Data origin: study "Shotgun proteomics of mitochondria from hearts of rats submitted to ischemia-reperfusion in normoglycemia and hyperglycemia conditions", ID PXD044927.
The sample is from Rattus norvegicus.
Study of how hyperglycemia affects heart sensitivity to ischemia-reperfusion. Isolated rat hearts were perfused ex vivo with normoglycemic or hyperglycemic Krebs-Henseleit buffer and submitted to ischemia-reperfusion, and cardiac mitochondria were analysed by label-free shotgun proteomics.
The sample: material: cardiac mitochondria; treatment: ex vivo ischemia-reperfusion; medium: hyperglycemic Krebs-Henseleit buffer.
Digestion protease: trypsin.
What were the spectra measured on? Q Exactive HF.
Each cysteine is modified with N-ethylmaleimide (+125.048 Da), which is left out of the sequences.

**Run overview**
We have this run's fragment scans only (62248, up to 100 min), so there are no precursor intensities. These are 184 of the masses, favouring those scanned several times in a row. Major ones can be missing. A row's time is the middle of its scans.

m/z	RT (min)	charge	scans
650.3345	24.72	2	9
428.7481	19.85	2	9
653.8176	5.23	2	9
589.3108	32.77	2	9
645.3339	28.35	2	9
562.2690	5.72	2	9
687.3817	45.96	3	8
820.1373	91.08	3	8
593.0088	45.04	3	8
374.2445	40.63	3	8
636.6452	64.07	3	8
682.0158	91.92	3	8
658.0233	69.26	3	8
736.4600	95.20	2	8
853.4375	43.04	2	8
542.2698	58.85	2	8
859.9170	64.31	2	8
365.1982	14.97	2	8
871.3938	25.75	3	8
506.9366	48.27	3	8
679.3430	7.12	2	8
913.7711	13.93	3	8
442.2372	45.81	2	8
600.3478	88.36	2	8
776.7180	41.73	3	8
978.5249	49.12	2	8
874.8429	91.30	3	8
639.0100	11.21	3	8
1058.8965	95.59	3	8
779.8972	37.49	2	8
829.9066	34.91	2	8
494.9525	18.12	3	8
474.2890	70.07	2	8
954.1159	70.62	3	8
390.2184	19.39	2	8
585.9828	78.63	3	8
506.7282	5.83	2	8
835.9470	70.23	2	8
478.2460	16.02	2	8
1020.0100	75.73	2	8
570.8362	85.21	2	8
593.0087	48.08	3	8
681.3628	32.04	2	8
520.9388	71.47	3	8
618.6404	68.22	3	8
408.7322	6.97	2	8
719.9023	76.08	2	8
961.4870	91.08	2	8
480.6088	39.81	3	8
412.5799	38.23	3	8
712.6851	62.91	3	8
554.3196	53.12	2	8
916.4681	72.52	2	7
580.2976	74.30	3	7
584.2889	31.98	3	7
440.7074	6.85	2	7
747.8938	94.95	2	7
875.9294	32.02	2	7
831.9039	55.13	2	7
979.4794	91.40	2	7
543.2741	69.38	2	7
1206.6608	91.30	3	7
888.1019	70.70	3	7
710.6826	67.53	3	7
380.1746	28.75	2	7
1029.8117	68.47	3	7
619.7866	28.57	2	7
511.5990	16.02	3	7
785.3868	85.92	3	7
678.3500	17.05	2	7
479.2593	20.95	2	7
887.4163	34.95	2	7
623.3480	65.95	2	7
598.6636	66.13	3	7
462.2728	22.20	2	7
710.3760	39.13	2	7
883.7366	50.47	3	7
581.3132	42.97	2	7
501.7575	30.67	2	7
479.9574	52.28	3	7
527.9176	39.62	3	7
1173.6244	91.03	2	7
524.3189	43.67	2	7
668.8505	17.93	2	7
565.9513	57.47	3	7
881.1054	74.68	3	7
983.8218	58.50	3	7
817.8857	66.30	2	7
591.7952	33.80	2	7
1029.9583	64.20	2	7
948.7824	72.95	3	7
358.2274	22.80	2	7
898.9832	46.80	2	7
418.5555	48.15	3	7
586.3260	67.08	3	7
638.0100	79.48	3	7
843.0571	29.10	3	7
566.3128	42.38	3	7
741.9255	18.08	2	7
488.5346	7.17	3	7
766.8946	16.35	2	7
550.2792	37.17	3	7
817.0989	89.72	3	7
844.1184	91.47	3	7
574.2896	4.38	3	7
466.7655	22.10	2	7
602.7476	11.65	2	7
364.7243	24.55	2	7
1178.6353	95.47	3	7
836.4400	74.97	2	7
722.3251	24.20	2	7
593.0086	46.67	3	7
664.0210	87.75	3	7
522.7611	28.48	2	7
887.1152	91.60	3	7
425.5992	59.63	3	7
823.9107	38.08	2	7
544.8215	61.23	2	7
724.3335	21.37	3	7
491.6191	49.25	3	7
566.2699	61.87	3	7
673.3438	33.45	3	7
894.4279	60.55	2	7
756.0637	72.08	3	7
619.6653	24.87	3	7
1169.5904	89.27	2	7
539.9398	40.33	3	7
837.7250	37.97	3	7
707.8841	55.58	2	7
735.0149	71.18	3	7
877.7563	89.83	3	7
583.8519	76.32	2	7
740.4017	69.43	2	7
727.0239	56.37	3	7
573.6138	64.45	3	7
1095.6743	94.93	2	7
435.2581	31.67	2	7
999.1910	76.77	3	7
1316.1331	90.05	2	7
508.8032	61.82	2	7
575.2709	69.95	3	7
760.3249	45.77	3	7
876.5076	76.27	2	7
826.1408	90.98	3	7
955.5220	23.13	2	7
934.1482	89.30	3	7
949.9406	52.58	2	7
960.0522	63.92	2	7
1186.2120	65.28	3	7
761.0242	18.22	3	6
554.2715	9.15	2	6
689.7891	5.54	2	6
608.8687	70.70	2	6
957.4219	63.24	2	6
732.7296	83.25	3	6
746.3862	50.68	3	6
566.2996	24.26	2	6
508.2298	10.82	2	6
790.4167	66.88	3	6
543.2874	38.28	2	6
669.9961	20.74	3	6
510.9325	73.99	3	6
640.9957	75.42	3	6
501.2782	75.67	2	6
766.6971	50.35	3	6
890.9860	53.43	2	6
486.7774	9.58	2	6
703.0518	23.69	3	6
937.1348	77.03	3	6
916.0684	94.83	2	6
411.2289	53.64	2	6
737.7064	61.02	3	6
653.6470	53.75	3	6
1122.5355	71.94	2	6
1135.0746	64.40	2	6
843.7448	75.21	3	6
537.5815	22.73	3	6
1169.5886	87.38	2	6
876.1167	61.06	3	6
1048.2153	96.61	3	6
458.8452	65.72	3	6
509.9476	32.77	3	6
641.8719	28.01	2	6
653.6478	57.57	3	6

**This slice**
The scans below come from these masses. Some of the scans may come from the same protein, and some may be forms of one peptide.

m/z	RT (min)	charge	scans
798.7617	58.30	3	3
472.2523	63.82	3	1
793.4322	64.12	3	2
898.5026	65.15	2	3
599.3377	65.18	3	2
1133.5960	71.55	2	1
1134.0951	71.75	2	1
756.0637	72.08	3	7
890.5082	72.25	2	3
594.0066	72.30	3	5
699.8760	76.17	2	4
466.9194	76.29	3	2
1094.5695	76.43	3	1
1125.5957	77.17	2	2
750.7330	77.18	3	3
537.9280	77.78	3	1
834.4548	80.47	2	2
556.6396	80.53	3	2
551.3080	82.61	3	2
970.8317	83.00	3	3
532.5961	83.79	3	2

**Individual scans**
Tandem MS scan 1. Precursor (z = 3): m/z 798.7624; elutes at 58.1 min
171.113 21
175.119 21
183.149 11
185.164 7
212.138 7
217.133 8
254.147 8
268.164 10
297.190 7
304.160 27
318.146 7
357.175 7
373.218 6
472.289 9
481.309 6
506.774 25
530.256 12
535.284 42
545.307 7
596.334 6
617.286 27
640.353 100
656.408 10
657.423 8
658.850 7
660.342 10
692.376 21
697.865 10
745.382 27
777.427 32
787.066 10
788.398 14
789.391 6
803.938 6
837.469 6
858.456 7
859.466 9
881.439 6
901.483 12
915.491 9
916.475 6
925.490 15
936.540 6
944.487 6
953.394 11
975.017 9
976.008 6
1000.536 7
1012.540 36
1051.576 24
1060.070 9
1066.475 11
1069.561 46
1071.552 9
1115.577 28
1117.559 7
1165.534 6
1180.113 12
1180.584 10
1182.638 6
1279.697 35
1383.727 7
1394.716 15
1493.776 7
Sequences that fit:
1. KM[+15.9949]GLVDQLVDPLGPGIKSPEER (prob. 99%)
Fragment assignments: 175.12: y1 +R | 304.16: y2 +E | 530.26: y4 +PE | 617.29: y5 +S | 745.38: y6 +K | 858.46: y7 +I | 915.49: y8 +G | 1012.54: y9 +P | 506.77: y9^2 | 1069.56: y10 +G | 535.28: y10^2 | 1182.64: y11 +L | 1279.70: y12 +P | 640.35: y12^2 | 1394.72: y13 +D | 697.87: y13^2 | 1493.78: y14 +V | 803.94: y15^2 +L | 925.49: y17^2 +DQ | 975.02: y18^2 +V | 1060.07: y20^2 +GL | 545.31: b5 | 660.34: b6 +D | 788.40: b7 +Q | 901.48: b8 +L | 1000.54: b9 +V | 1115.58: b10 +D | 859.47: y16-NH3^2 | 916.48: y17-H2O^2 | 212.14: b2-CH4SO | 481.31: b5-CH4SO | 1051.58: b10-CH4SO | 777.43: prec-CH4SO^3 | 171.11: internal-GL | 268.16: internal-PLG | 318.15: internal-M[+15.9949]GL | 357.18: internal-DQL

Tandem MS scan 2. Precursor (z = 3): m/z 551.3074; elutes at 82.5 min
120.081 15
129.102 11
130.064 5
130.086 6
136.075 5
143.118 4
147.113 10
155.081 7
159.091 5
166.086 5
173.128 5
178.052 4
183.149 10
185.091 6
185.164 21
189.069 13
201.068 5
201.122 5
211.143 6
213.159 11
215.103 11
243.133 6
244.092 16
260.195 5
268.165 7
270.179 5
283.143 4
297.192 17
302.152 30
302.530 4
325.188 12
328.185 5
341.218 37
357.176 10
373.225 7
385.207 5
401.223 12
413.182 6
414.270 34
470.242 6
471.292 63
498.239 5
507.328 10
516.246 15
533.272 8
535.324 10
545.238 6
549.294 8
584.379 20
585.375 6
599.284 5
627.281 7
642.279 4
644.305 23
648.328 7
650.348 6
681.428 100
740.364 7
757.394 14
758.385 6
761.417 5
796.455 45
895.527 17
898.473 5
Sequences that fit:
1. MGLVDQLVDPLGPGIK (prob. 99%)
Fragment assignments: 147.11: y1 +K | 260.20: y2 +I | 414.27: y4 +PG | 471.29: y5 +G | 584.38: y6 +L | 681.43: y7 +P | 341.22: y7^2 | 796.46: y8 +D | 895.53: y9 +V | 189.07: b2 +MG | 302.15: b3 +L | 401.22: b4 +V | 516.25: b5 +D | 644.31: b6 +Q | 757.39: b7 +L | 129.10: y1-H2O | 130.09: y1-NH3 | 498.24: b5-H2O | 627.28: b6-NH3 | 740.36: b7-NH3 | 373.23: a4 | 155.08: internal-GP | 183.15: internal-PL-CO | 185.16: internal-LV-CO | 211.14: internal-PL | 213.16: internal-LV | 215.10: internal-VD | 244.09: internal-DQ | 268.17: internal-PLG | 270.18: internal-GLV | 325.19: internal-LGPG | 328.19: internal-LVD | 357.18: internal-DQL | 385.21: internal-GLVD | 535.32: internal-PLGPGI

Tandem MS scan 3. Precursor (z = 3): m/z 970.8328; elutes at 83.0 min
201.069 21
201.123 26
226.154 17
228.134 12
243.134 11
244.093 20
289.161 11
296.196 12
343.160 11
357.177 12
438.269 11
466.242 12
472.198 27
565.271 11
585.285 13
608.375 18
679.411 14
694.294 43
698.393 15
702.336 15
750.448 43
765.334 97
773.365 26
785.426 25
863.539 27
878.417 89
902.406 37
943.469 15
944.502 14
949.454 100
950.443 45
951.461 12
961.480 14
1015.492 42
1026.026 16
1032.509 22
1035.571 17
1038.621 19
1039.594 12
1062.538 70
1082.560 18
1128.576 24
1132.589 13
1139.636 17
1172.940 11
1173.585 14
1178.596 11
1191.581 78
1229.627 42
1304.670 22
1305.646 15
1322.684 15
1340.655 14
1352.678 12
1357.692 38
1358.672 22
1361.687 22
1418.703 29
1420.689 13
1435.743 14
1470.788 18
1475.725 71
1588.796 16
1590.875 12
Sequences that fit:
1. SPKPVVAAISGSCLGGGLELAIACQYR (prob. 99%)
Fragment assignments: 466.24: y3 +QYR | 694.29: y4 +C | 765.33: y5 +A | 878.42: y6 +I | 949.45: y7 +A | 1062.54: y8 +L | 1191.58: y9 +E | 1304.67: y10 +L | 1361.69: y11 +G | 1418.70: y12 +G | 1475.73: y13 +G | 1588.80: y14 +L | 608.38: b6 | 679.41: b7 +A | 750.45: b8 +A | 863.54: b9 +I | 1322.68: b13 | 1435.74: b14 +L | 1305.65: b13-NH3 | 201.12: internal-IS | 226.15: internal-PK | 228.13: internal-LGG | 243.13: internal-LE | 296.20: internal-PVV | 357.18: internal-GGLE | 438.27: internal-PVVAA

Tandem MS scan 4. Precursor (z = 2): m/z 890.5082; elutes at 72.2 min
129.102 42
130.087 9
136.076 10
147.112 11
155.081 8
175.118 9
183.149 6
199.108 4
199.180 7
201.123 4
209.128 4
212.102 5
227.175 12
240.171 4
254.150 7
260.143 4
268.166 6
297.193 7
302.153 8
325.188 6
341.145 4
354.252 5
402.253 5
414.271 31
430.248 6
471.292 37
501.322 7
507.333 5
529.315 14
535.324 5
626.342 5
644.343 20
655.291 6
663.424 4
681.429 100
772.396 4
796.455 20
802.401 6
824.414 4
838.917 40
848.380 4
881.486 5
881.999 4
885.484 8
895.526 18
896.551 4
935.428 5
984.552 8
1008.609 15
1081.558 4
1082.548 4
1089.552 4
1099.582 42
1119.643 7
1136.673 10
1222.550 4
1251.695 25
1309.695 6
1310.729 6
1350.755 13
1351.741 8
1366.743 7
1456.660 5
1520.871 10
Against scan 2, the neutral mass is about 128.10 Da heavier. Shared peaks include that scan's y1, y4, y5, y7, y8 and y9. Moved by the same mass: that scan's b3 to 430.25 (b4 here), b4 to 529.32 (b5 here), b5 to 644.34 (b6 here), b6 to 772.40 (b7 here), b7 to 885.48 (b8 here).
Sequences that fit:
1. KMGLVDQLVDPLGPGIK (prob. 99%)
Fragment assignments: 147.11: y1 +K | 414.27: y4 +PGI | 471.29: y5 +G | 681.43: y7 +PL | 796.46: y8 +D | 895.53: y9 +V | 1008.61: y10 +L | 1136.67: y11 +Q | 1251.70: y12 +D | 626.34: y12^2 | 1350.76: y13 +V | 1520.87: y15 +GL | 260.14: b2 +KM | 430.25: b4 +GL | 529.32: b5 +V | 644.34: b6 +D | 772.40: b7 +Q | 885.48: b8 +L | 984.55: b9 +V | 1099.58: b10 +D | 1366.74: b13 +PLG | 129.10: y1-H2O | 130.09: y1-NH3 | 1119.64: y11-NH3 | 1081.56: b10-H2O | 1082.55: b10-NH3 | 402.25: a4 | 501.32: a5 | 882.00: prec-NH3^2 | 155.08: internal-GP | 212.10: internal-GPG | 268.17: internal-PLG | 302.15: internal-MGL | 325.19: internal-LGPG | 535.32: internal-PLGPGI

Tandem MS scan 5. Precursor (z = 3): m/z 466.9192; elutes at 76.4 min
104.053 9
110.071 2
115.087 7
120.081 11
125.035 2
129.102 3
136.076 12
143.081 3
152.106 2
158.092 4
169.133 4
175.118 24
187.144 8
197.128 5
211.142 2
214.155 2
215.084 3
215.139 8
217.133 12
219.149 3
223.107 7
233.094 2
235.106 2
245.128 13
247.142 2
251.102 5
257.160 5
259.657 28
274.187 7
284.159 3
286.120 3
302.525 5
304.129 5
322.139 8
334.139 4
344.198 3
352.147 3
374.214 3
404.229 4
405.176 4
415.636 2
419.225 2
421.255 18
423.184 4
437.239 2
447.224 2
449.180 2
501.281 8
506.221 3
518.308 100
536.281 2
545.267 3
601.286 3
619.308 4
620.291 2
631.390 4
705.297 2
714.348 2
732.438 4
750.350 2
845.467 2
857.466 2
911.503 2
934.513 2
Sequences that fit:
1. LTSYAMTIPFVR (prob. 99%)
Fragment assignments: 175.12: y1 +R | 274.19: y2 +V | 421.26: y3 +F | 518.31: y4 +P | 259.66: y4^2 | 631.39: y5 +I | 732.44: y6 +T | 934.51: y8 +AM | 215.14: b2 +LT | 158.09: y1-NH3 | 257.16: y2-NH3 | 404.23: y3-NH3 | 501.28: y4-NH3 | 845.47: y7-H2O | 197.13: b2-H2O | 284.16: b3-H2O | 447.22: b4-H2O | 750.35: b7-H2O | 187.14: a2 | 211.14: internal-IP | 215.08: internal-MT-H2O | 217.13: internal-PF-CO | 219.15: internal-FV-CO | 223.11: internal-SY-CO | 233.09: internal-MT | 235.11: internal-YA | 245.13: internal-PF | 247.14: internal-FV | 251.10: internal-SY | 304.13: internal-SYA-H2O | 322.14: internal-SYA | 334.14: internal-TSY-H2O | 344.20: internal-PFV | 352.15: internal-TSY | 423.18: internal-TSYA | 104.05: imm(M) | 120.08: imm(F) | 136.08: imm(Y)

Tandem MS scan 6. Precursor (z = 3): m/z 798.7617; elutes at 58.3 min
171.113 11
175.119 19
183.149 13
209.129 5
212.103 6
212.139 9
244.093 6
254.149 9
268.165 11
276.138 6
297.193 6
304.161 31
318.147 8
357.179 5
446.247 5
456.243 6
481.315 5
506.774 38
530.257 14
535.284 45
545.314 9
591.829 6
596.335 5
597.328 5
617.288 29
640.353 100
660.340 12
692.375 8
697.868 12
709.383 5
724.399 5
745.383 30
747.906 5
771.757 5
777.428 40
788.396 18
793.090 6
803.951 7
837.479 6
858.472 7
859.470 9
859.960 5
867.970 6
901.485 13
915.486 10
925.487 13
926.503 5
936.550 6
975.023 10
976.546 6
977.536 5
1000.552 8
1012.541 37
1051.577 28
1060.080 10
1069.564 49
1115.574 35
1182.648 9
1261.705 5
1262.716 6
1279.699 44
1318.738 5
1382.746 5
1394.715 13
The same precursor as scan 1 and at about the same time. Recurring here: that scan's y12, y12^2, y13, y13^2, y15^2, y17^2, y18^2 and y20^2.
Sequences that fit:
1. KM[+15.9949]GLVDQLVDPLGPGIKSPEER (prob. 99%)
Fragment assignments: 175.12: y1 +R | 304.16: y2 +E | 530.26: y4 +PE | 617.29: y5 +S | 745.38: y6 +K | 858.47: y7 +I | 915.49: y8 +G | 1012.54: y9 +P | 506.77: y9^2 | 1069.56: y10 +G | 535.28: y10^2 | 1182.65: y11 +L | 591.83: y11^2 | 1279.70: y12 +P | 640.35: y12^2 | 1394.72: y13 +D | 697.87: y13^2 | 803.95: y15^2 +LV | 867.97: y16^2 +Q | 925.49: y17^2 +D | 975.02: y18^2 +V | 1060.08: y20^2 +GL | 276.14: b2 +KM[+15.9949] | 446.25: b4 +GL | 545.31: b5 +V | 660.34: b6 +D | 788.40: b7 +Q | 901.49: b8 +L | 1000.55: b9 +V | 1115.57: b10 +D | 1382.75: b13 +PLG | 1261.71: y12-H2O | 859.47: y16-NH3^2 | 212.14: b2-CH4SO | 481.32: b5-CH4SO | 724.40: b7-CH4SO | 837.48: b8-CH4SO | 936.55: b9-CH4SO | 1051.58: b10-CH4SO | 1318.74: b13-CH4SO | 777.43: prec-CH4SO^3 | 793.09: prec-NH3^3 | 171.11: internal-GL | 212.10: internal-GPG | 244.09: internal-DQ | 268.17: internal-PLG | 318.15: internal-M[+15.9949]GL | 357.18: internal-DQL | 456.24: internal-LVDQ | 1262.72: y12-H2O M+1

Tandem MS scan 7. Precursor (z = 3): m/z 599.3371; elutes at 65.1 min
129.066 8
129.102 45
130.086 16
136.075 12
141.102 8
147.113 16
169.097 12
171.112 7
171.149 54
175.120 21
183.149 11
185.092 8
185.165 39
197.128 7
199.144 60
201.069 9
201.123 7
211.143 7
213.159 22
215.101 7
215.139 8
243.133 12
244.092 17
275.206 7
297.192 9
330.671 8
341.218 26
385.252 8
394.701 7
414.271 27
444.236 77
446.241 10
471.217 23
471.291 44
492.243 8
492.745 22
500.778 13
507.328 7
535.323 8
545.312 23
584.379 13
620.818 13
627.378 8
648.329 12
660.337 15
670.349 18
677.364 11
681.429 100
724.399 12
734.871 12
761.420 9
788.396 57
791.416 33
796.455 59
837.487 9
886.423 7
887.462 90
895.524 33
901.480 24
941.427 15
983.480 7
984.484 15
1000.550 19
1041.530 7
Compared with scan 4, this peptide measures about 15.99 Da heavier. The peaks in common include scan 4's y1, y4, y5, y7, y8 and y9. Shifted by that mass: scan 4's b4 to 446.24, b5 to 545.31, b6 to 660.34, b7 to 788.40, b8 to 901.48.
Sequences that fit:
1. KM[+15.9949]GLVDQLVDPLGPGIK (prob. 99%)
Fragment assignments: 147.11: y1 +K | 414.27: y4 +PGI | 471.29: y5 +G | 584.38: y6 +L | 681.43: y7 +P | 341.22: y7^2 | 796.46: y8 +D | 895.52: y9 +V | 446.24: b4 | 545.31: b5 +V | 660.34: b6 +D | 330.67: b6^2 | 788.40: b7 +Q | 394.70: b7^2 | 901.48: b8 +L | 1000.55: b9 +V | 500.78: b9^2 | 129.10: y1-H2O | 130.09: y1-NH3 | 724.40: b7-CH4SO | 837.49: b8-CH4SO | 535.32: internal-PLGPGI

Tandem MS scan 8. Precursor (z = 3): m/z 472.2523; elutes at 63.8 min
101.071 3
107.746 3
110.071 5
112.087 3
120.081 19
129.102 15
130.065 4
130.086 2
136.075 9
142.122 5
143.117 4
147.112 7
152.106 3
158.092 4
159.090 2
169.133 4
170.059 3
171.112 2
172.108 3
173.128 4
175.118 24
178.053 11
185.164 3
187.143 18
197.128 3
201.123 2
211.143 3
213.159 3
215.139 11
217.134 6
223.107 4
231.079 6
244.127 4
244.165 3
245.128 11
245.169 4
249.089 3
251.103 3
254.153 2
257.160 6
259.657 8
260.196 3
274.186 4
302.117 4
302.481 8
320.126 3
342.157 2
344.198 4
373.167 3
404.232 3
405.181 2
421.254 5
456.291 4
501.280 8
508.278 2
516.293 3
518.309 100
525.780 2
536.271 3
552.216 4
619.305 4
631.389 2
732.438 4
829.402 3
Compared with scan 5, the neutral mass is about 16.00 Da heavier. The peaks in common include scan 5's b2, y1, y2, y3, y4, y4^2, y5 and y6.
Sequences that fit:
1. LTSYAM[+15.9949]TIPFVR (prob. 99%)
Fragment assignments: 175.12: y1 +R | 274.19: y2 +V | 421.25: y3 +F | 518.31: y4 +P | 259.66: y4^2 | 631.39: y5 +I | 732.44: y6 +T | 215.14: b2 +LT | 536.27: b5 +SYA | 158.09: y1-NH3 | 257.16: y2-NH3 | 404.23: y3-NH3 | 501.28: y4-NH3 | 197.13: b2-H2O | 619.31: b6-CH4SO | 187.14: a2 | 508.28: a5 | 211.14: internal-IP | 217.13: internal-PF-CO | 223.11: internal-SY-CO | 231.08: internal-M[+15.9949]T-H2O | 245.13: internal-PF | 249.09: internal-M[+15.9949]T | 251.10: internal-SY | 302.12: internal-AM[+15.9949]T-H2O | 320.13: internal-AM[+15.9949]T | 344.20: internal-PFV | 112.09: imm(R-NH3) | 120.08: imm(F) | 136.08: imm(Y)

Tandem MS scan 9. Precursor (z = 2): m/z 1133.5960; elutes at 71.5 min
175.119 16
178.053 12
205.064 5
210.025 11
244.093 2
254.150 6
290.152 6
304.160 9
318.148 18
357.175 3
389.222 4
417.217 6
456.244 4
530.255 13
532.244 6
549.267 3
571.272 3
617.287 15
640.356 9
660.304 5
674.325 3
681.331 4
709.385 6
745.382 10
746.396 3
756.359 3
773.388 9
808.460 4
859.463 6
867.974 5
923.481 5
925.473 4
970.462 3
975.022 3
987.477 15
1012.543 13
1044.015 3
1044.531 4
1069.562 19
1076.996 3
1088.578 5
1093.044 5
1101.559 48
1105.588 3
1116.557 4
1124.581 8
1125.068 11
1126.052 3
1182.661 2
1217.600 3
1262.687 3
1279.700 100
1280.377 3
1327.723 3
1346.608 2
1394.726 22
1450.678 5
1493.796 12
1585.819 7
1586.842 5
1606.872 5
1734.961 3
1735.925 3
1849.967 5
Against scan 6, the neutral mass is about 128.09 Da lighter. Shared peaks include that scan's y6, y9, y10, y12, y12^2, y13, y16^2 and y18^2. Moved by the same mass: scan 6's b6 to 532.24 (b5 here), b7 to 660.30 (b6 here), b8 to 773.39 (b7 here), b10 to 987.48 (b9 here).
Sequences that fit:
1. M[+15.9949]GLVDQLVDPLGPGIKSPEER (prob. 99%)
Fragment assignments: 175.12: y1 +R | 304.16: y2 +E | 530.26: y4 +PE | 617.29: y5 +S | 745.38: y6 +K | 1012.54: y9 +PGI | 1069.56: y10 +G | 1279.70: y12 +PL | 640.36: y12^2 | 1394.73: y13 +D | 1493.80: y14 +V | 1606.87: y15 +L | 867.97: y16^2 +Q | 1849.97: y17 +D | 975.02: y18^2 +V | 205.06: b2 +M[+15.9949]G | 318.15: b3 +L | 417.22: b4 +V | 532.24: b5 +D | 660.30: b6 +Q | 773.39: b7 +L | 987.48: b9 +VD | 1262.69: y12-NH3 | 859.46: y16-NH3^2 | 254.15: b3-CH4SO | 709.39: b7-CH4SO | 756.36: b7-NH3 | 808.46: b8-CH4SO | 923.48: b9-CH4SO | 970.46: b9-NH3 | 290.15: a3 | 389.22: a4 | 1124.58: prec-H2O^2 | 1125.07: prec-NH3^2 | 244.09: internal-DQ | 357.18: internal-DQL | 456.24: internal-LVDQ

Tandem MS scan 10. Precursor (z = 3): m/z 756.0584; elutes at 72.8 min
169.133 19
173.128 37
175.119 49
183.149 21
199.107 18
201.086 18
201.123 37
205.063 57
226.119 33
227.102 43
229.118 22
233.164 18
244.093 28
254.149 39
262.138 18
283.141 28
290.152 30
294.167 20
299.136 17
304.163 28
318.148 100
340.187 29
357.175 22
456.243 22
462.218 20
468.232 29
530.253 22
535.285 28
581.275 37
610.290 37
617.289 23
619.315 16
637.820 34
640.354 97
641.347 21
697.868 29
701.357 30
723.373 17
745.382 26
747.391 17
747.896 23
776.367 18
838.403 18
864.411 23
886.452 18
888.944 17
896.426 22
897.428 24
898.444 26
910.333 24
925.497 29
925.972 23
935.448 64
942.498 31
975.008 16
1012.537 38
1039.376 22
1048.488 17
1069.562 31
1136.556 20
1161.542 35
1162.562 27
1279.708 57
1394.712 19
The same neutral mass as scan 9, at another charge. Shared peaks include that scan's y5, y6, y9, y10, y12, y12^2, y13 and y18^2.
Sequences that fit:
1. M[+15.9949]GLVDQLVDPLGPGIKSPEER (prob. 90%)
Fragment assignments: 175.12: y1 +R | 304.16: y2 +E | 530.25: y4 +PE | 617.29: y5 +S | 745.38: y6 +K | 1012.54: y9 +PGI | 1069.56: y10 +G | 535.29: y10^2 | 1279.71: y12 +PL | 640.35: y12^2 | 1394.71: y13 +D | 697.87: y13^2 | 747.39: y14^2 +V | 925.50: y17^2 +DQL | 975.01: y18^2 +V | 205.06: b2 +M[+15.9949]G | 318.15: b3 +L | 254.15: b3-CH4SO | 290.15: a3 | 357.18: internal-DQL | 456.24: internal-LVDQ | 747.90: y14^2 M+1

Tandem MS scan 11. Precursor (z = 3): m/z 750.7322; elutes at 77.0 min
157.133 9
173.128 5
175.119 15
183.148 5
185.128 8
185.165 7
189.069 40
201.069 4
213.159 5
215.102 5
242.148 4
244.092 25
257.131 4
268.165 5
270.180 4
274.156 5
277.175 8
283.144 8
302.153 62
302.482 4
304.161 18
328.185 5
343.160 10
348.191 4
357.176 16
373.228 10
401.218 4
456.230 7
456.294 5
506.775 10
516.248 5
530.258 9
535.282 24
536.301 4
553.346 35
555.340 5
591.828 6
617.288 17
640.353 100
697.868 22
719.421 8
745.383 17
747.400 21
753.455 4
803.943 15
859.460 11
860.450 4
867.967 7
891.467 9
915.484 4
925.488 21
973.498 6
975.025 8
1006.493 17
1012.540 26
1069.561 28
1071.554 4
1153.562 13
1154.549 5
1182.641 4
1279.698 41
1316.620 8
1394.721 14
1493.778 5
Against scan 10, the neutral mass is about 15.98 Da lighter. Shared peaks include scan 10's y10^2, y12, y12^2, y13, y13^2, y14^2, y17^2 and y18^2.
Sequences that fit:
1. MGLVDQLVDPLGPGIKSPEER (prob. 99%)
Fragment assignments: 175.12: y1 +R | 304.16: y2 +E | 530.26: y4 +PE | 617.29: y5 +S | 745.38: y6 +K | 915.48: y8 +GI | 1012.54: y9 +P | 506.78: y9^2 | 1069.56: y10 +G | 535.28: y10^2 | 1182.64: y11 +L | 591.83: y11^2 | 1279.70: y12 +P | 640.35: y12^2 | 1394.72: y13 +D | 697.87: y13^2 | 1493.78: y14 +V | 747.40: y14^2 | 803.94: y15^2 +L | 867.97: y16^2 +Q | 925.49: y17^2 +D | 975.03: y18^2 +V | 189.07: b2 +MG | 302.15: b3 +L | 401.22: b4 +V | 516.25: b5 +D | 859.46: y16-NH3^2 | 274.16: a3 | 373.23: a4 | 185.17: internal-LV-CO | 213.16: internal-LV | 215.10: internal-VD | 242.15: internal-QL | 244.09: internal-DQ | 268.17: internal-PLG | 270.18: internal-GLV | 328.19: internal-LVD | 343.16: internal-VDQ | 357.18: internal-DQL

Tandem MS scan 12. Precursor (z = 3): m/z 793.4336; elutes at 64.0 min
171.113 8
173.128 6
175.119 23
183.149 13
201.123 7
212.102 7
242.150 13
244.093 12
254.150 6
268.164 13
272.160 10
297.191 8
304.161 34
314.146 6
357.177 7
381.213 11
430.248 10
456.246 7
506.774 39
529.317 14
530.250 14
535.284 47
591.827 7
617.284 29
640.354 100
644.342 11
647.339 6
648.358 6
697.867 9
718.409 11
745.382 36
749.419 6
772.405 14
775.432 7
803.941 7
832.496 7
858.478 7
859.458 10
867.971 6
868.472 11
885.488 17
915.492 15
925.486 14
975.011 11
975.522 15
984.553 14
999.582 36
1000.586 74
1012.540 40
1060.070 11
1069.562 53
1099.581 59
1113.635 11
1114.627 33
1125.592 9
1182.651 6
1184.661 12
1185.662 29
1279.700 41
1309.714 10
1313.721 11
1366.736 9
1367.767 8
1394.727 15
Relative to scan 6, this peptide measures about 15.98 Da lighter. The peaks in common include that scan's y12^2, y13, y13^2, y15^2, y16^2, y17^2, y18^2 and y20^2. Shifted by that mass: that scan's b5 to 529.32, b6 to 644.34, b7 to 772.41, b8 to 885.49, b9 to 984.55.
Sequences that fit:
1. KMGLVDQLVDPLGPGIKSPEER (prob. 99%)
Fragment assignments: 175.12: y1 +R | 304.16: y2 +E | 617.28: y5 +SPE | 745.38: y6 +K | 915.49: y8 +GI | 1012.54: y9 +P | 506.77: y9^2 | 1069.56: y10 +G | 535.28: y10^2 | 1182.65: y11 +L | 591.83: y11^2 | 1279.70: y12 +P | 640.35: y12^2 | 1394.73: y13 +D | 697.87: y13^2 | 803.94: y15^2 +LV | 867.97: y16^2 +Q | 925.49: y17^2 +D | 975.01: y18^2 +V | 1060.07: y20^2 +GL | 1125.59: y21^2 +M | 430.25: b4 | 529.32: b5 +V | 644.34: b6 +D | 772.41: b7 +Q | 885.49: b8 +L | 984.55: b9 +V | 1099.58: b10 +D | 1309.71: b12 +PL | 1366.74: b13 +G | 859.46: y16-NH3^2 | 171.11: internal-GL | 212.10: internal-GPG | 242.15: internal-QL | 244.09: internal-DQ | 268.16: internal-PLG | 357.18: internal-DQL | 456.25: internal-LVDQ | 868.47: y16^2 M+1

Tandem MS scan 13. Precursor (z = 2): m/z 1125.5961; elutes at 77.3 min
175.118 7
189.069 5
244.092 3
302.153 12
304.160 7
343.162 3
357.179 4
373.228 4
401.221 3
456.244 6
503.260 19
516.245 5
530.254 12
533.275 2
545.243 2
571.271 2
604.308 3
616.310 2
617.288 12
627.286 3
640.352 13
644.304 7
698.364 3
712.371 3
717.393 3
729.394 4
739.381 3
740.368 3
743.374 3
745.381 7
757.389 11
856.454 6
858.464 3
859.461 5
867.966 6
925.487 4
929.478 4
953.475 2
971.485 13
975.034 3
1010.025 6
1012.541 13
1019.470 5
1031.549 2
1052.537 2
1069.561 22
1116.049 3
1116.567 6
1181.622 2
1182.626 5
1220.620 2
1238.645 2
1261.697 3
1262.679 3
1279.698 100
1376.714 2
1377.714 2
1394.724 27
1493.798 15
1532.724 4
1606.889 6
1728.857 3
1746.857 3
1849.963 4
The same neutral mass as scan 11, in a different charge state and at about the same time. Recurring here: that scan's y9, y10, y12, y12^2, y13, y14, y16^2 and y17^2.
Sequences that fit:
1. MGLVDQLVDPLGPGIKSPEER (prob. 99%)
Fragment assignments: 175.12: y1 +R | 304.16: y2 +E | 530.25: y4 +PE | 617.29: y5 +S | 745.38: y6 +K | 858.46: y7 +I | 1012.54: y9 +PG | 1069.56: y10 +G | 1279.70: y12 +PL | 640.35: y12^2 | 1394.72: y13 +D | 1493.80: y14 +V | 1606.89: y15 +L | 867.97: y16^2 +Q | 1849.96: y17 +D | 925.49: y17^2 | 1031.55: y19^2 +LV | 189.07: b2 +MG | 302.15: b3 +L | 401.22: b4 +V | 516.25: b5 +D | 644.30: b6 +Q | 757.39: b7 +L | 856.45: b8 +V | 971.49: b9 +D | 1181.62: b11 +PL | 1238.65: b12 +G | 1052.54: y10-NH3 | 1261.70: y12-H2O | 1262.68: y12-NH3 | 1376.71: y13-H2O | 859.46: y16-NH3^2 | 627.29: b6-NH3 | 739.38: b7-H2O | 740.37: b7-NH3 | 953.48: b9-H2O | 1220.62: b12-H2O | 373.23: a4 | 616.31: a6 | 729.39: a7 | 244.09: internal-DQ | 343.16: internal-VDQ | 357.18: internal-DQL | 456.24: internal-LVDQ | 1377.71: y13-H2O M+1

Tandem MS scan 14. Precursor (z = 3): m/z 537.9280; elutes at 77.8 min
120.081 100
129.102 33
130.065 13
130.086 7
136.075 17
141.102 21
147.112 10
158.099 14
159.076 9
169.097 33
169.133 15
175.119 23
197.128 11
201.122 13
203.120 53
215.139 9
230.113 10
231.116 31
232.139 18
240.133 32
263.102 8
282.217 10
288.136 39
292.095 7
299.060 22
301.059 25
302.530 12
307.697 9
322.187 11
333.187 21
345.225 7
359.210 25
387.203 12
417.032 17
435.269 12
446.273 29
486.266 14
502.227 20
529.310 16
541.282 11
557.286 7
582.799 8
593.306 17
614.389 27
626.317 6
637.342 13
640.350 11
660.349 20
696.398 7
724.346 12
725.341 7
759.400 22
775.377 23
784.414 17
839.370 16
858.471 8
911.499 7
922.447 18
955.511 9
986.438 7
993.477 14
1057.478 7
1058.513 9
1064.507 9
Sequences that fit:
1. MVGVPAAFDMM[+15.9949]LTGR (prob. 95%)
Fragment assignments: 175.12: y1 +R | 232.14: y2 +G | 333.19: y3 +T | 446.27: y4 +L | 593.31: y5 +M[+15.9949] | 724.35: y6 +M | 839.37: y7 +D | 986.44: y8 +F | 1057.48: y9 +A | 231.12: b2 +MV | 288.14: b3 +G | 387.20: b4 +V | 529.31: y5-CH4SO | 660.35: y6-CH4SO | 775.38: y7-CH4SO | 922.45: y8-CH4SO | 993.48: y9-CH4SO | 203.12: a2 | 359.21: a4 | 240.13: internal-PAA | 502.23: internal-PAAFD | 120.08: imm(F)
Probably mixed in: TGAIVDVPVGDELLGR, 3+, precursor 537.63. Ions: 159.08: b2 | 230.11: b3 | 345.23: y3 | 759.40: y7 | 858.47: y8

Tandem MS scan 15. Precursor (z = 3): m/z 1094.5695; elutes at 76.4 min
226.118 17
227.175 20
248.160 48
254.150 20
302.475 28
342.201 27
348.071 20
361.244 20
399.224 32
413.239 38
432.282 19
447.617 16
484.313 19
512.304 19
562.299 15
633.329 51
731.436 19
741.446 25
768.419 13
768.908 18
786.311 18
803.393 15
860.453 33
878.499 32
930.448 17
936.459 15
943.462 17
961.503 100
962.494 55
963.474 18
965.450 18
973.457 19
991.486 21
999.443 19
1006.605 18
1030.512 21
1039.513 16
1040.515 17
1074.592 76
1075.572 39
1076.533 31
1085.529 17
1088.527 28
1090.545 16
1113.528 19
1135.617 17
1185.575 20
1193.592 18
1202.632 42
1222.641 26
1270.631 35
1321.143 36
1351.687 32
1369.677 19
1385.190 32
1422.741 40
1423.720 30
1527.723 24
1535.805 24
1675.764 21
Sequences that fit:
1. IIDAVKTGLEQGNDAGYLAESEKFGELALTK with an M+1 precursor (prob. 99%)
Fragment assignments: 248.16: y2 +TK | 361.24: y3 +L | 432.28: y4 +A | 731.44: y7 +GEL | 878.50: y8 +F | 1006.61: y9 +K | 1135.62: y10 +E | 1351.69: y12 +ES | 1422.74: y13 +A | 1535.81: y14 +L | 768.42: y14^2 | 1185.58: y22^2 | 1270.63: y24^2 +GL | 1321.14: y25^2 +T | 1385.19: y26^2 +K | 227.18: b2 +II | 342.20: b3 +D | 413.24: b4 +A | 512.30: b5 +V | 741.45: b7 +KT | 962.49: y18-H2O^2 | 1193.59: b23-NH3^2 | 484.31: a5 | 399.22: internal-IDAV

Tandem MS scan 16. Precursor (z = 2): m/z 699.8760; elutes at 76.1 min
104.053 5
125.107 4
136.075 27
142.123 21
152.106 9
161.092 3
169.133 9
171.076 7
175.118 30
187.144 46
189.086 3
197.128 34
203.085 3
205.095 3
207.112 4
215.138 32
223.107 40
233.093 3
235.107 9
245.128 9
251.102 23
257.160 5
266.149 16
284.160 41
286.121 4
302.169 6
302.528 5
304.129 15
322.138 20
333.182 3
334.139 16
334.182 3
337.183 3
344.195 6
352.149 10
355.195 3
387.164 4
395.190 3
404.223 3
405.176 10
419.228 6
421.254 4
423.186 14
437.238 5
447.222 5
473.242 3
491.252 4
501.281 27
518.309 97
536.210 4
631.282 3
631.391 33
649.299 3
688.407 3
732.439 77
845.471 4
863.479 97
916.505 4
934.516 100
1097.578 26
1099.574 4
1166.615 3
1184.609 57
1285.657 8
The same neutral mass as scan 5, in a different charge state and at about the same time. Shared peaks include scan 5's b2, y1, y3, y4, y5, y6 and y8.
Sequences that fit:
1. LTSYAMTIPFVR (prob. 99%)
Fragment assignments: 175.12: y1 +R | 421.25: y3 +FV | 518.31: y4 +P | 631.39: y5 +I | 732.44: y6 +T | 863.48: y7 +M | 934.52: y8 +A | 1097.58: y9 +Y | 1184.61: y10 +S | 1285.66: y11 +T | 215.14: b2 +LT | 302.17: b3 +S | 257.16: y2-NH3 | 501.28: y4-NH3 | 845.47: y7-H2O | 916.51: y8-H2O | 197.13: b2-H2O | 284.16: b3-H2O | 447.22: b4-H2O | 649.30: b6-H2O | 187.14: a2 | 161.09: internal-TS-CO | 171.08: internal-TS-H2O | 189.09: internal-TS | 203.09: internal-AM | 207.11: internal-YA-CO | 223.11: internal-SY-CO | 233.09: internal-MT | 235.11: internal-YA | 245.13: internal-PF | 251.10: internal-SY | 286.12: internal-AMT-H2O | 304.13: internal-AMT | 322.14: internal-SYA | 334.14: internal-TSY-H2O | 344.20: internal-PFV | 352.15: internal-TSY | 423.19: internal-TSYA | 104.05: imm(M) | 136.08: imm(Y)

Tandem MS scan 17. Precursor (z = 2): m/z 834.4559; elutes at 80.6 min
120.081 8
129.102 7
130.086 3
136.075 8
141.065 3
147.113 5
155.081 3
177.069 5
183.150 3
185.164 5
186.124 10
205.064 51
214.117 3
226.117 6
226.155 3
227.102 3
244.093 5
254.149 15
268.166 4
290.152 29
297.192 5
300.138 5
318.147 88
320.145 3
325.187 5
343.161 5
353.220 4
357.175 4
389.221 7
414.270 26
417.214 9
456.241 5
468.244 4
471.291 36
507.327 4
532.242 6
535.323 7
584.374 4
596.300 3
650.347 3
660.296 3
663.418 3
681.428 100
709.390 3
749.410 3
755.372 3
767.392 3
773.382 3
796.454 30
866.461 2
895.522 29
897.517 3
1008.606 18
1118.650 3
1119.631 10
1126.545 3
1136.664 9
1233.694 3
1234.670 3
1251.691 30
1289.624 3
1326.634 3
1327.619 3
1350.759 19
Against scan 2, the neutral mass is about 16.00 Da heavier. Shared peaks include scan 2's y1, y4, y5, y6, y7, y8 and y9. Shifted by that mass: that scan's b2 to 205.06, b3 to 318.15, b4 to 417.21, b5 to 532.24, b6 to 660.30.
Sequences that fit:
1. M[+15.9949]GLVDQLVDPLGPGIK (prob. 99%)
Fragment assignments: 147.11: y1 +K | 414.27: y4 +PGI | 471.29: y5 +G | 584.37: y6 +L | 681.43: y7 +P | 796.45: y8 +D | 895.52: y9 +V | 1008.61: y10 +L | 1136.66: y11 +Q | 1251.69: y12 +D | 1350.76: y13 +V | 205.06: b2 +M[+15.9949]G | 318.15: b3 +L | 417.21: b4 +V | 532.24: b5 +D | 660.30: b6 +Q | 773.38: b7 +L | 129.10: y1-H2O | 130.09: y1-NH3 | 1118.65: y11-H2O | 1119.63: y11-NH3 | 1234.67: y12-NH3 | 141.07: b2-CH4SO | 254.15: b3-CH4SO | 300.14: b3-H2O | 353.22: b4-CH4SO | 468.24: b5-CH4SO | 596.30: b6-CH4SO | 709.39: b7-CH4SO | 755.37: b7-H2O | 177.07: a2 | 290.15: a3 | 389.22: a4 | 155.08: internal-GP | 244.09: internal-DQ | 268.17: internal-PLG | 325.19: internal-LGPG | 343.16: internal-VDQ | 357.18: internal-DQL | 456.24: internal-LVDQ | 535.32: internal-PLGPGI

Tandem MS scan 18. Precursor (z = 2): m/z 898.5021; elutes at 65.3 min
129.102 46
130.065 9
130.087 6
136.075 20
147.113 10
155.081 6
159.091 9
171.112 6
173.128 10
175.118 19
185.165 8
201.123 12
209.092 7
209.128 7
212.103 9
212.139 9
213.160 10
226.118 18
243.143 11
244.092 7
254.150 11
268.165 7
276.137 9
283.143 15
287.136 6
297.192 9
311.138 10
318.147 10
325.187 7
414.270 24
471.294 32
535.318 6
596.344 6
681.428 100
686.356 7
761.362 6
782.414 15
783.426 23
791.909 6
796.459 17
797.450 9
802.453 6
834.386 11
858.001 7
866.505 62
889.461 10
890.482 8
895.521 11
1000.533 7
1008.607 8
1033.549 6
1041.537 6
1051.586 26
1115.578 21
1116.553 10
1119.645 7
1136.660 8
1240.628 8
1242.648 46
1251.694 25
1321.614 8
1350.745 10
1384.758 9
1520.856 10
The same neutral mass as scan 7, in a different charge state and at about the same time. Recurring here: that scan's b9, y1, y4, y5, y7, y8 and y9.
Sequences that fit:
1. KM[+15.9949]GLVDQLVDPLGPGIK (prob. 99%)
Fragment assignments: 147.11: y1 +K | 414.27: y4 +PGI | 471.29: y5 +G | 681.43: y7 +PL | 796.46: y8 +D | 895.52: y9 +V | 1008.61: y10 +L | 1136.66: y11 +Q | 1251.69: y12 +D | 1350.75: y13 +V | 1520.86: y15 +GL | 276.14: b2 +KM[+15.9949] | 1000.53: b9 | 1115.58: b10 +D | 129.10: y1-H2O | 130.09: y1-NH3 | 1119.65: y11-NH3 | 212.14: b2-CH4SO | 866.51: prec-CH4SO^2 | 212.10: internal-GPG | 268.17: internal-PLG | 318.15: internal-M[+15.9949]GL | 325.19: internal-LGPG

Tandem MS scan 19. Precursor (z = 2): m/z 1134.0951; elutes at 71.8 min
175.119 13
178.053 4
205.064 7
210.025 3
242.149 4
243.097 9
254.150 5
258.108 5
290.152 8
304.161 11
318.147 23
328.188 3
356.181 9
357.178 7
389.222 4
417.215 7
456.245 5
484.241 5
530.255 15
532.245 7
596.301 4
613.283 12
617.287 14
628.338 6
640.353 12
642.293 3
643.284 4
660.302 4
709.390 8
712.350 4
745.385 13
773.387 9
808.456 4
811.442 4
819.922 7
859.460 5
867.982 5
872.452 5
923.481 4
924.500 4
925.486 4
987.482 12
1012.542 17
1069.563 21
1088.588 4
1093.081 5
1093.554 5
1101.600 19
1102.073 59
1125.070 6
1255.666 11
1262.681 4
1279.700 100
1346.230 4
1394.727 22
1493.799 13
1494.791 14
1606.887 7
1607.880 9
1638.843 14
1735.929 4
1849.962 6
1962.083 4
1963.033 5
Sequences that fit:
1. M[+15.9949]GLVDQLVDPLGPGIKSPEER with an M+1 precursor (prob. 99%)
Fragment assignments: 175.12: y1 +R | 304.16: y2 +E | 530.26: y4 +PE | 617.29: y5 +S | 745.39: y6 +K | 1012.54: y9 +PGI | 1069.56: y10 +G | 1279.70: y12 +PL | 640.35: y12^2 | 1394.73: y13 +D | 1493.80: y14 +V | 1606.89: y15 +L | 867.98: y16^2 +Q | 1849.96: y17 +D | 925.49: y17^2 | 205.06: b2 +M[+15.9949]G | 318.15: b3 +L | 417.22: b4 +V | 532.25: b5 +D | 660.30: b6 +Q | 773.39: b7 +L | 872.45: b8 +V | 987.48: b9 +D | 1963.03: b19 | 1262.68: y12-NH3 | 859.46: y16-NH3^2 | 254.15: b3-CH4SO | 596.30: b6-CH4SO | 642.29: b6-H2O | 709.39: b7-CH4SO | 808.46: b8-CH4SO | 923.48: b9-CH4SO | 290.15: a3 | 389.22: a4 | 1125.07: prec-NH3^2 | 242.15: internal-QL | 328.19: internal-LVD | 357.18: internal-DQL | 456.25: internal-LVDQ | 1494.79: y14 M+1 | 1607.88: y15 M+1

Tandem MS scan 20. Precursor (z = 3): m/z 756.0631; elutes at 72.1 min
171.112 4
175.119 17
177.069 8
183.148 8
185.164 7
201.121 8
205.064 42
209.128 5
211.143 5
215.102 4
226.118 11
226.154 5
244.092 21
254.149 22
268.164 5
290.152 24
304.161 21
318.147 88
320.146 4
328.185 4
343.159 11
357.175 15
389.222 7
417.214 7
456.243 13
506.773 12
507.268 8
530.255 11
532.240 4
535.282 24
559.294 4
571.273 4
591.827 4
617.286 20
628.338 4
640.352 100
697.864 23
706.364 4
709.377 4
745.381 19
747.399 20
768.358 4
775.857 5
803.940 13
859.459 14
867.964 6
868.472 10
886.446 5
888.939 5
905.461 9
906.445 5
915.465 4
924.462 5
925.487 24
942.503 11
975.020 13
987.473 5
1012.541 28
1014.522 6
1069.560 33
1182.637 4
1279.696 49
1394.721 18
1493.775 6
The same neutral mass as scan 9, at another charge. Shared peaks include that scan's y6, y9, y10, y12, y12^2, y13, y16^2 and y18^2.
Sequences that fit:
1. M[+15.9949]GLVDQLVDPLGPGIKSPEER (prob. 99%)
Fragment assignments: 175.12: y1 +R | 304.16: y2 +E | 530.26: y4 +PE | 617.29: y5 +S | 745.38: y6 +K | 1012.54: y9 +PGI | 506.77: y9^2 | 1069.56: y10 +G | 535.28: y10^2 | 1182.64: y11 +L | 591.83: y11^2 | 1279.70: y12 +P | 640.35: y12^2 | 1394.72: y13 +D | 697.86: y13^2 | 747.40: y14^2 +V | 803.94: y15^2 +L | 867.96: y16^2 +Q | 925.49: y17^2 +D | 975.02: y18^2 +V | 205.06: b2 +M[+15.9949]G | 318.15: b3 +L | 417.21: b4 +V | 532.24: b5 +D | 987.47: b9 | 859.46: y16-NH3^2 | 254.15: b3-CH4SO | 177.07: a2 | 290.15: a3 | 389.22: a4 | 171.11: internal-GL | 183.15: internal-PL-CO | 211.14: internal-PL | 215.10: internal-VD | 244.09: internal-DQ | 268.16: internal-PLG | 328.19: internal-LVD | 343.16: internal-VDQ | 357.18: internal-DQL | 456.24: internal-LVDQ | 868.47: y16^2 M+1

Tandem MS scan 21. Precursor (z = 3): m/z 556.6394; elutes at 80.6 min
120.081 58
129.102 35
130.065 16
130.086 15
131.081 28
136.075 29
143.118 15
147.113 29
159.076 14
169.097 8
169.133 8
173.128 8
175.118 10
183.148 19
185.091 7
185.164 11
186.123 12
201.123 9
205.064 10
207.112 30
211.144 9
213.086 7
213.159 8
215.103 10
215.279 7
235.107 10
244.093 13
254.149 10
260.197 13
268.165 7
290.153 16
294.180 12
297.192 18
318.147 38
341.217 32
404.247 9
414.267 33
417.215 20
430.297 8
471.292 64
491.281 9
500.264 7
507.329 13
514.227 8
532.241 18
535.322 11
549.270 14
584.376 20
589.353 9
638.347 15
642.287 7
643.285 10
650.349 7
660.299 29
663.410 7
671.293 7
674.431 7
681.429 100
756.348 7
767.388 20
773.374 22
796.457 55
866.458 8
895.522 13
The same neutral mass as scan 17, at another charge and at about the same time. Shared peaks include that scan's b6, y1, y4, y5, y6, y7, y8 and y9.
Sequences that fit:
1. M[+15.9949]GLVDQLVDPLGPGIK (prob. 99%)
Fragment assignments: 147.11: y1 +K | 260.20: y2 +I | 414.27: y4 +PG | 471.29: y5 +G | 584.38: y6 +L | 681.43: y7 +P | 341.22: y7^2 | 796.46: y8 +D | 895.52: y9 +V | 205.06: b2 +M[+15.9949]G | 318.15: b3 +L | 417.22: b4 +V | 532.24: b5 +D | 660.30: b6 +Q | 129.10: y1-H2O | 130.09: y1-NH3 | 254.15: b3-CH4SO | 514.23: b5-H2O | 642.29: b6-H2O | 290.15: a3 | 183.15: internal-PL-CO | 185.09: internal-DP-CO | 185.16: internal-LV-CO | 211.14: internal-PL | 213.09: internal-DP | 213.16: internal-LV | 215.10: internal-VD | 244.09: internal-DQ | 268.17: internal-PLG | 535.32: internal-PLGPGI

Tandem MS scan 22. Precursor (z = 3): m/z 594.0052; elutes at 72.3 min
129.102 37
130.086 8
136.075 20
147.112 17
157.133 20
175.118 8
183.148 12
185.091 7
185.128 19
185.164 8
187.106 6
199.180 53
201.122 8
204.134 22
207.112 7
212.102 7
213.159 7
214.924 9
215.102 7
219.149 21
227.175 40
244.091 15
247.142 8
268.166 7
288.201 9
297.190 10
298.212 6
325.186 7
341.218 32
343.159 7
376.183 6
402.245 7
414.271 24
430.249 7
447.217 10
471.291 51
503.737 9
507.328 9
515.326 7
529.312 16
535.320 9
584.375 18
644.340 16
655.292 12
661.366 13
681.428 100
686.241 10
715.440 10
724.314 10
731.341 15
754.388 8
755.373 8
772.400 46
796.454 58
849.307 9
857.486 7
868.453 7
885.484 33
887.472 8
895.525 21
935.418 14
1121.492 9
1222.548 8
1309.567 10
Same neutral mass as scan 4, in a different charge state and at about the same time. Recurring here: scan 4's b7, b8, y1, y4, y5, y7, y8 and y9.
Sequences that fit:
1. KMGLVDQLVDPLGPGIK (prob. 98%)
Fragment assignments: 147.11: y1 +K | 414.27: y4 +PGI | 471.29: y5 +G | 584.38: y6 +L | 681.43: y7 +P | 341.22: y7^2 | 796.45: y8 +D | 895.53: y9 +V | 430.25: b4 | 529.31: b5 +V | 644.34: b6 +D | 772.40: b7 +Q | 885.48: b8 +L | 129.10: y1-H2O | 130.09: y1-NH3 | 207.11: b4-NH3^2 | 754.39: b7-H2O | 755.37: b7-NH3 | 868.45: b8-NH3 | 857.49: a8 | 185.16: internal-LV-CO | 187.11: internal-VD-CO | 212.10: internal-GPG | 213.16: internal-LV | 215.10: internal-VD | 244.09: internal-DQ | 268.17: internal-PLG | 325.19: internal-LGPG | 343.16: internal-VDQ | 535.32: internal-PLGPGI

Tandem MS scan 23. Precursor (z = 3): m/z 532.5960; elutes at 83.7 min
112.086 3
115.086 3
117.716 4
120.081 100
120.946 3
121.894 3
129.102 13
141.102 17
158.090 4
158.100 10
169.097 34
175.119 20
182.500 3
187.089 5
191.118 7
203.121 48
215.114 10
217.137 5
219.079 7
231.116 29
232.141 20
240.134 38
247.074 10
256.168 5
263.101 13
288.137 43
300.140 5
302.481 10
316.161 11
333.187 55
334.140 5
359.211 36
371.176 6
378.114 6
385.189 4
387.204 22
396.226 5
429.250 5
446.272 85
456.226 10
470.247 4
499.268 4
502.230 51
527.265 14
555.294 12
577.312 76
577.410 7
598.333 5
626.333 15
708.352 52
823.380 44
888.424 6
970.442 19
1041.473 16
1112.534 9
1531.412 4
Relative to scan 14, this peptide measures about 16.00 Da lighter. Shared peaks include scan 14's b2, b3, b4, y1, y2, y3 and y4. Shifted by that mass: scan 14's y5 to 577.31, y6 to 708.35, y7 to 823.38, y8 to 970.44, y9 to 1041.47.
Sequences that fit:
1. MVGVPAAFDMMLTGR (prob. 99%)
Fragment assignments: 175.12: y1 +R | 232.14: y2 +G | 333.19: y3 +T | 446.27: y4 +L | 577.31: y5 +M | 708.35: y6 +M | 823.38: y7 +D | 970.44: y8 +F | 1041.47: y9 +A | 1112.53: y10 +A | 231.12: b2 +MV | 288.14: b3 +G | 387.20: b4 +V | 555.29: b6 +PA | 626.33: b7 +A | 888.42: b9 +FD | 158.09: y1-NH3 | 215.11: y2-NH3 | 316.16: y3-NH3 | 429.25: y4-NH3 | 203.12: a2 | 359.21: a4 | 598.33: a7 | 141.10: internal-PA-CO | 169.10: internal-PA | 219.08: internal-DM-CO | 240.13: internal-PAA | 247.07: internal-DM | 263.10: internal-FD | 334.14: internal-AFD | 378.11: internal-DMM | 502.23: internal-PAAFD | 112.09: imm(R-NH3) | 120.08: imm(F)

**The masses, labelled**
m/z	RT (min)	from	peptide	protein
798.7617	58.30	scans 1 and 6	KM[+15.9949]GLVDQLVDPLGPGIKSPEER	Hadha
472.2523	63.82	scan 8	LTSYAM[+15.9949]TIPFVR	Hadha
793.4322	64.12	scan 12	KMGLVDQLVDPLGPGIKSPEER	Hadha
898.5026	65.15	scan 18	KM[+15.9949]GLVDQLVDPLGPGIK	Hadha
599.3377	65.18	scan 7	KM[+15.9949]GLVDQLVDPLGPGIK	Hadha
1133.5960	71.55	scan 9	M[+15.9949]GLVDQLVDPLGPGIKSPEER	Hadha
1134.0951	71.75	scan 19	M[+15.9949]GLVDQLVDPLGPGIKSPEER with an M+1 precursor	Hadha
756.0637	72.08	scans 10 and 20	M[+15.9949]GLVDQLVDPLGPGIKSPEER	Hadha
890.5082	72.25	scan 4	KMGLVDQLVDPLGPGIK	Hadha
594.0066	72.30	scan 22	KMGLVDQLVDPLGPGIK	Hadha
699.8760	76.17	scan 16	LTSYAMTIPFVR	Hadha
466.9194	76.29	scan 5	LTSYAMTIPFVR	Hadha
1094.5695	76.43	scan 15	IIDAVKTGLEQGNDAGYLAESEKFGELALTK with an M+1 precursor	Hadha
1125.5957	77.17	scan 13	MGLVDQLVDPLGPGIKSPEER	Hadha
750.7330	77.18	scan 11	MGLVDQLVDPLGPGIKSPEER	Hadha
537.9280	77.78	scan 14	MVGVPAAFDMM[+15.9949]LTGR	Hadha
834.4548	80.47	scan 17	M[+15.9949]GLVDQLVDPLGPGIK	Hadha
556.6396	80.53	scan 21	M[+15.9949]GLVDQLVDPLGPGIK	Hadha
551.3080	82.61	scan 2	MGLVDQLVDPLGPGIK	Hadha
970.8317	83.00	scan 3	SPKPVVAAISGSCLGGGLELAIACQYR	Hadha
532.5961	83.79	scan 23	MVGVPAAFDMMLTGR	Hadha

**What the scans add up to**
- Scans 1, 2, 3, 4, 5, 6, 7, 8, 9, 10, 11, 12, 13, 14, 15, 16, 17, 18, 19, 20, 21, 22 and 23: 8 peptides of Trifunctional enzyme subunit alpha, mitochondrial (Hadha, Q64428). These scans cover residues 133-159, 191-205, 214-235, 268-279 and 304-334 of its 763 residues.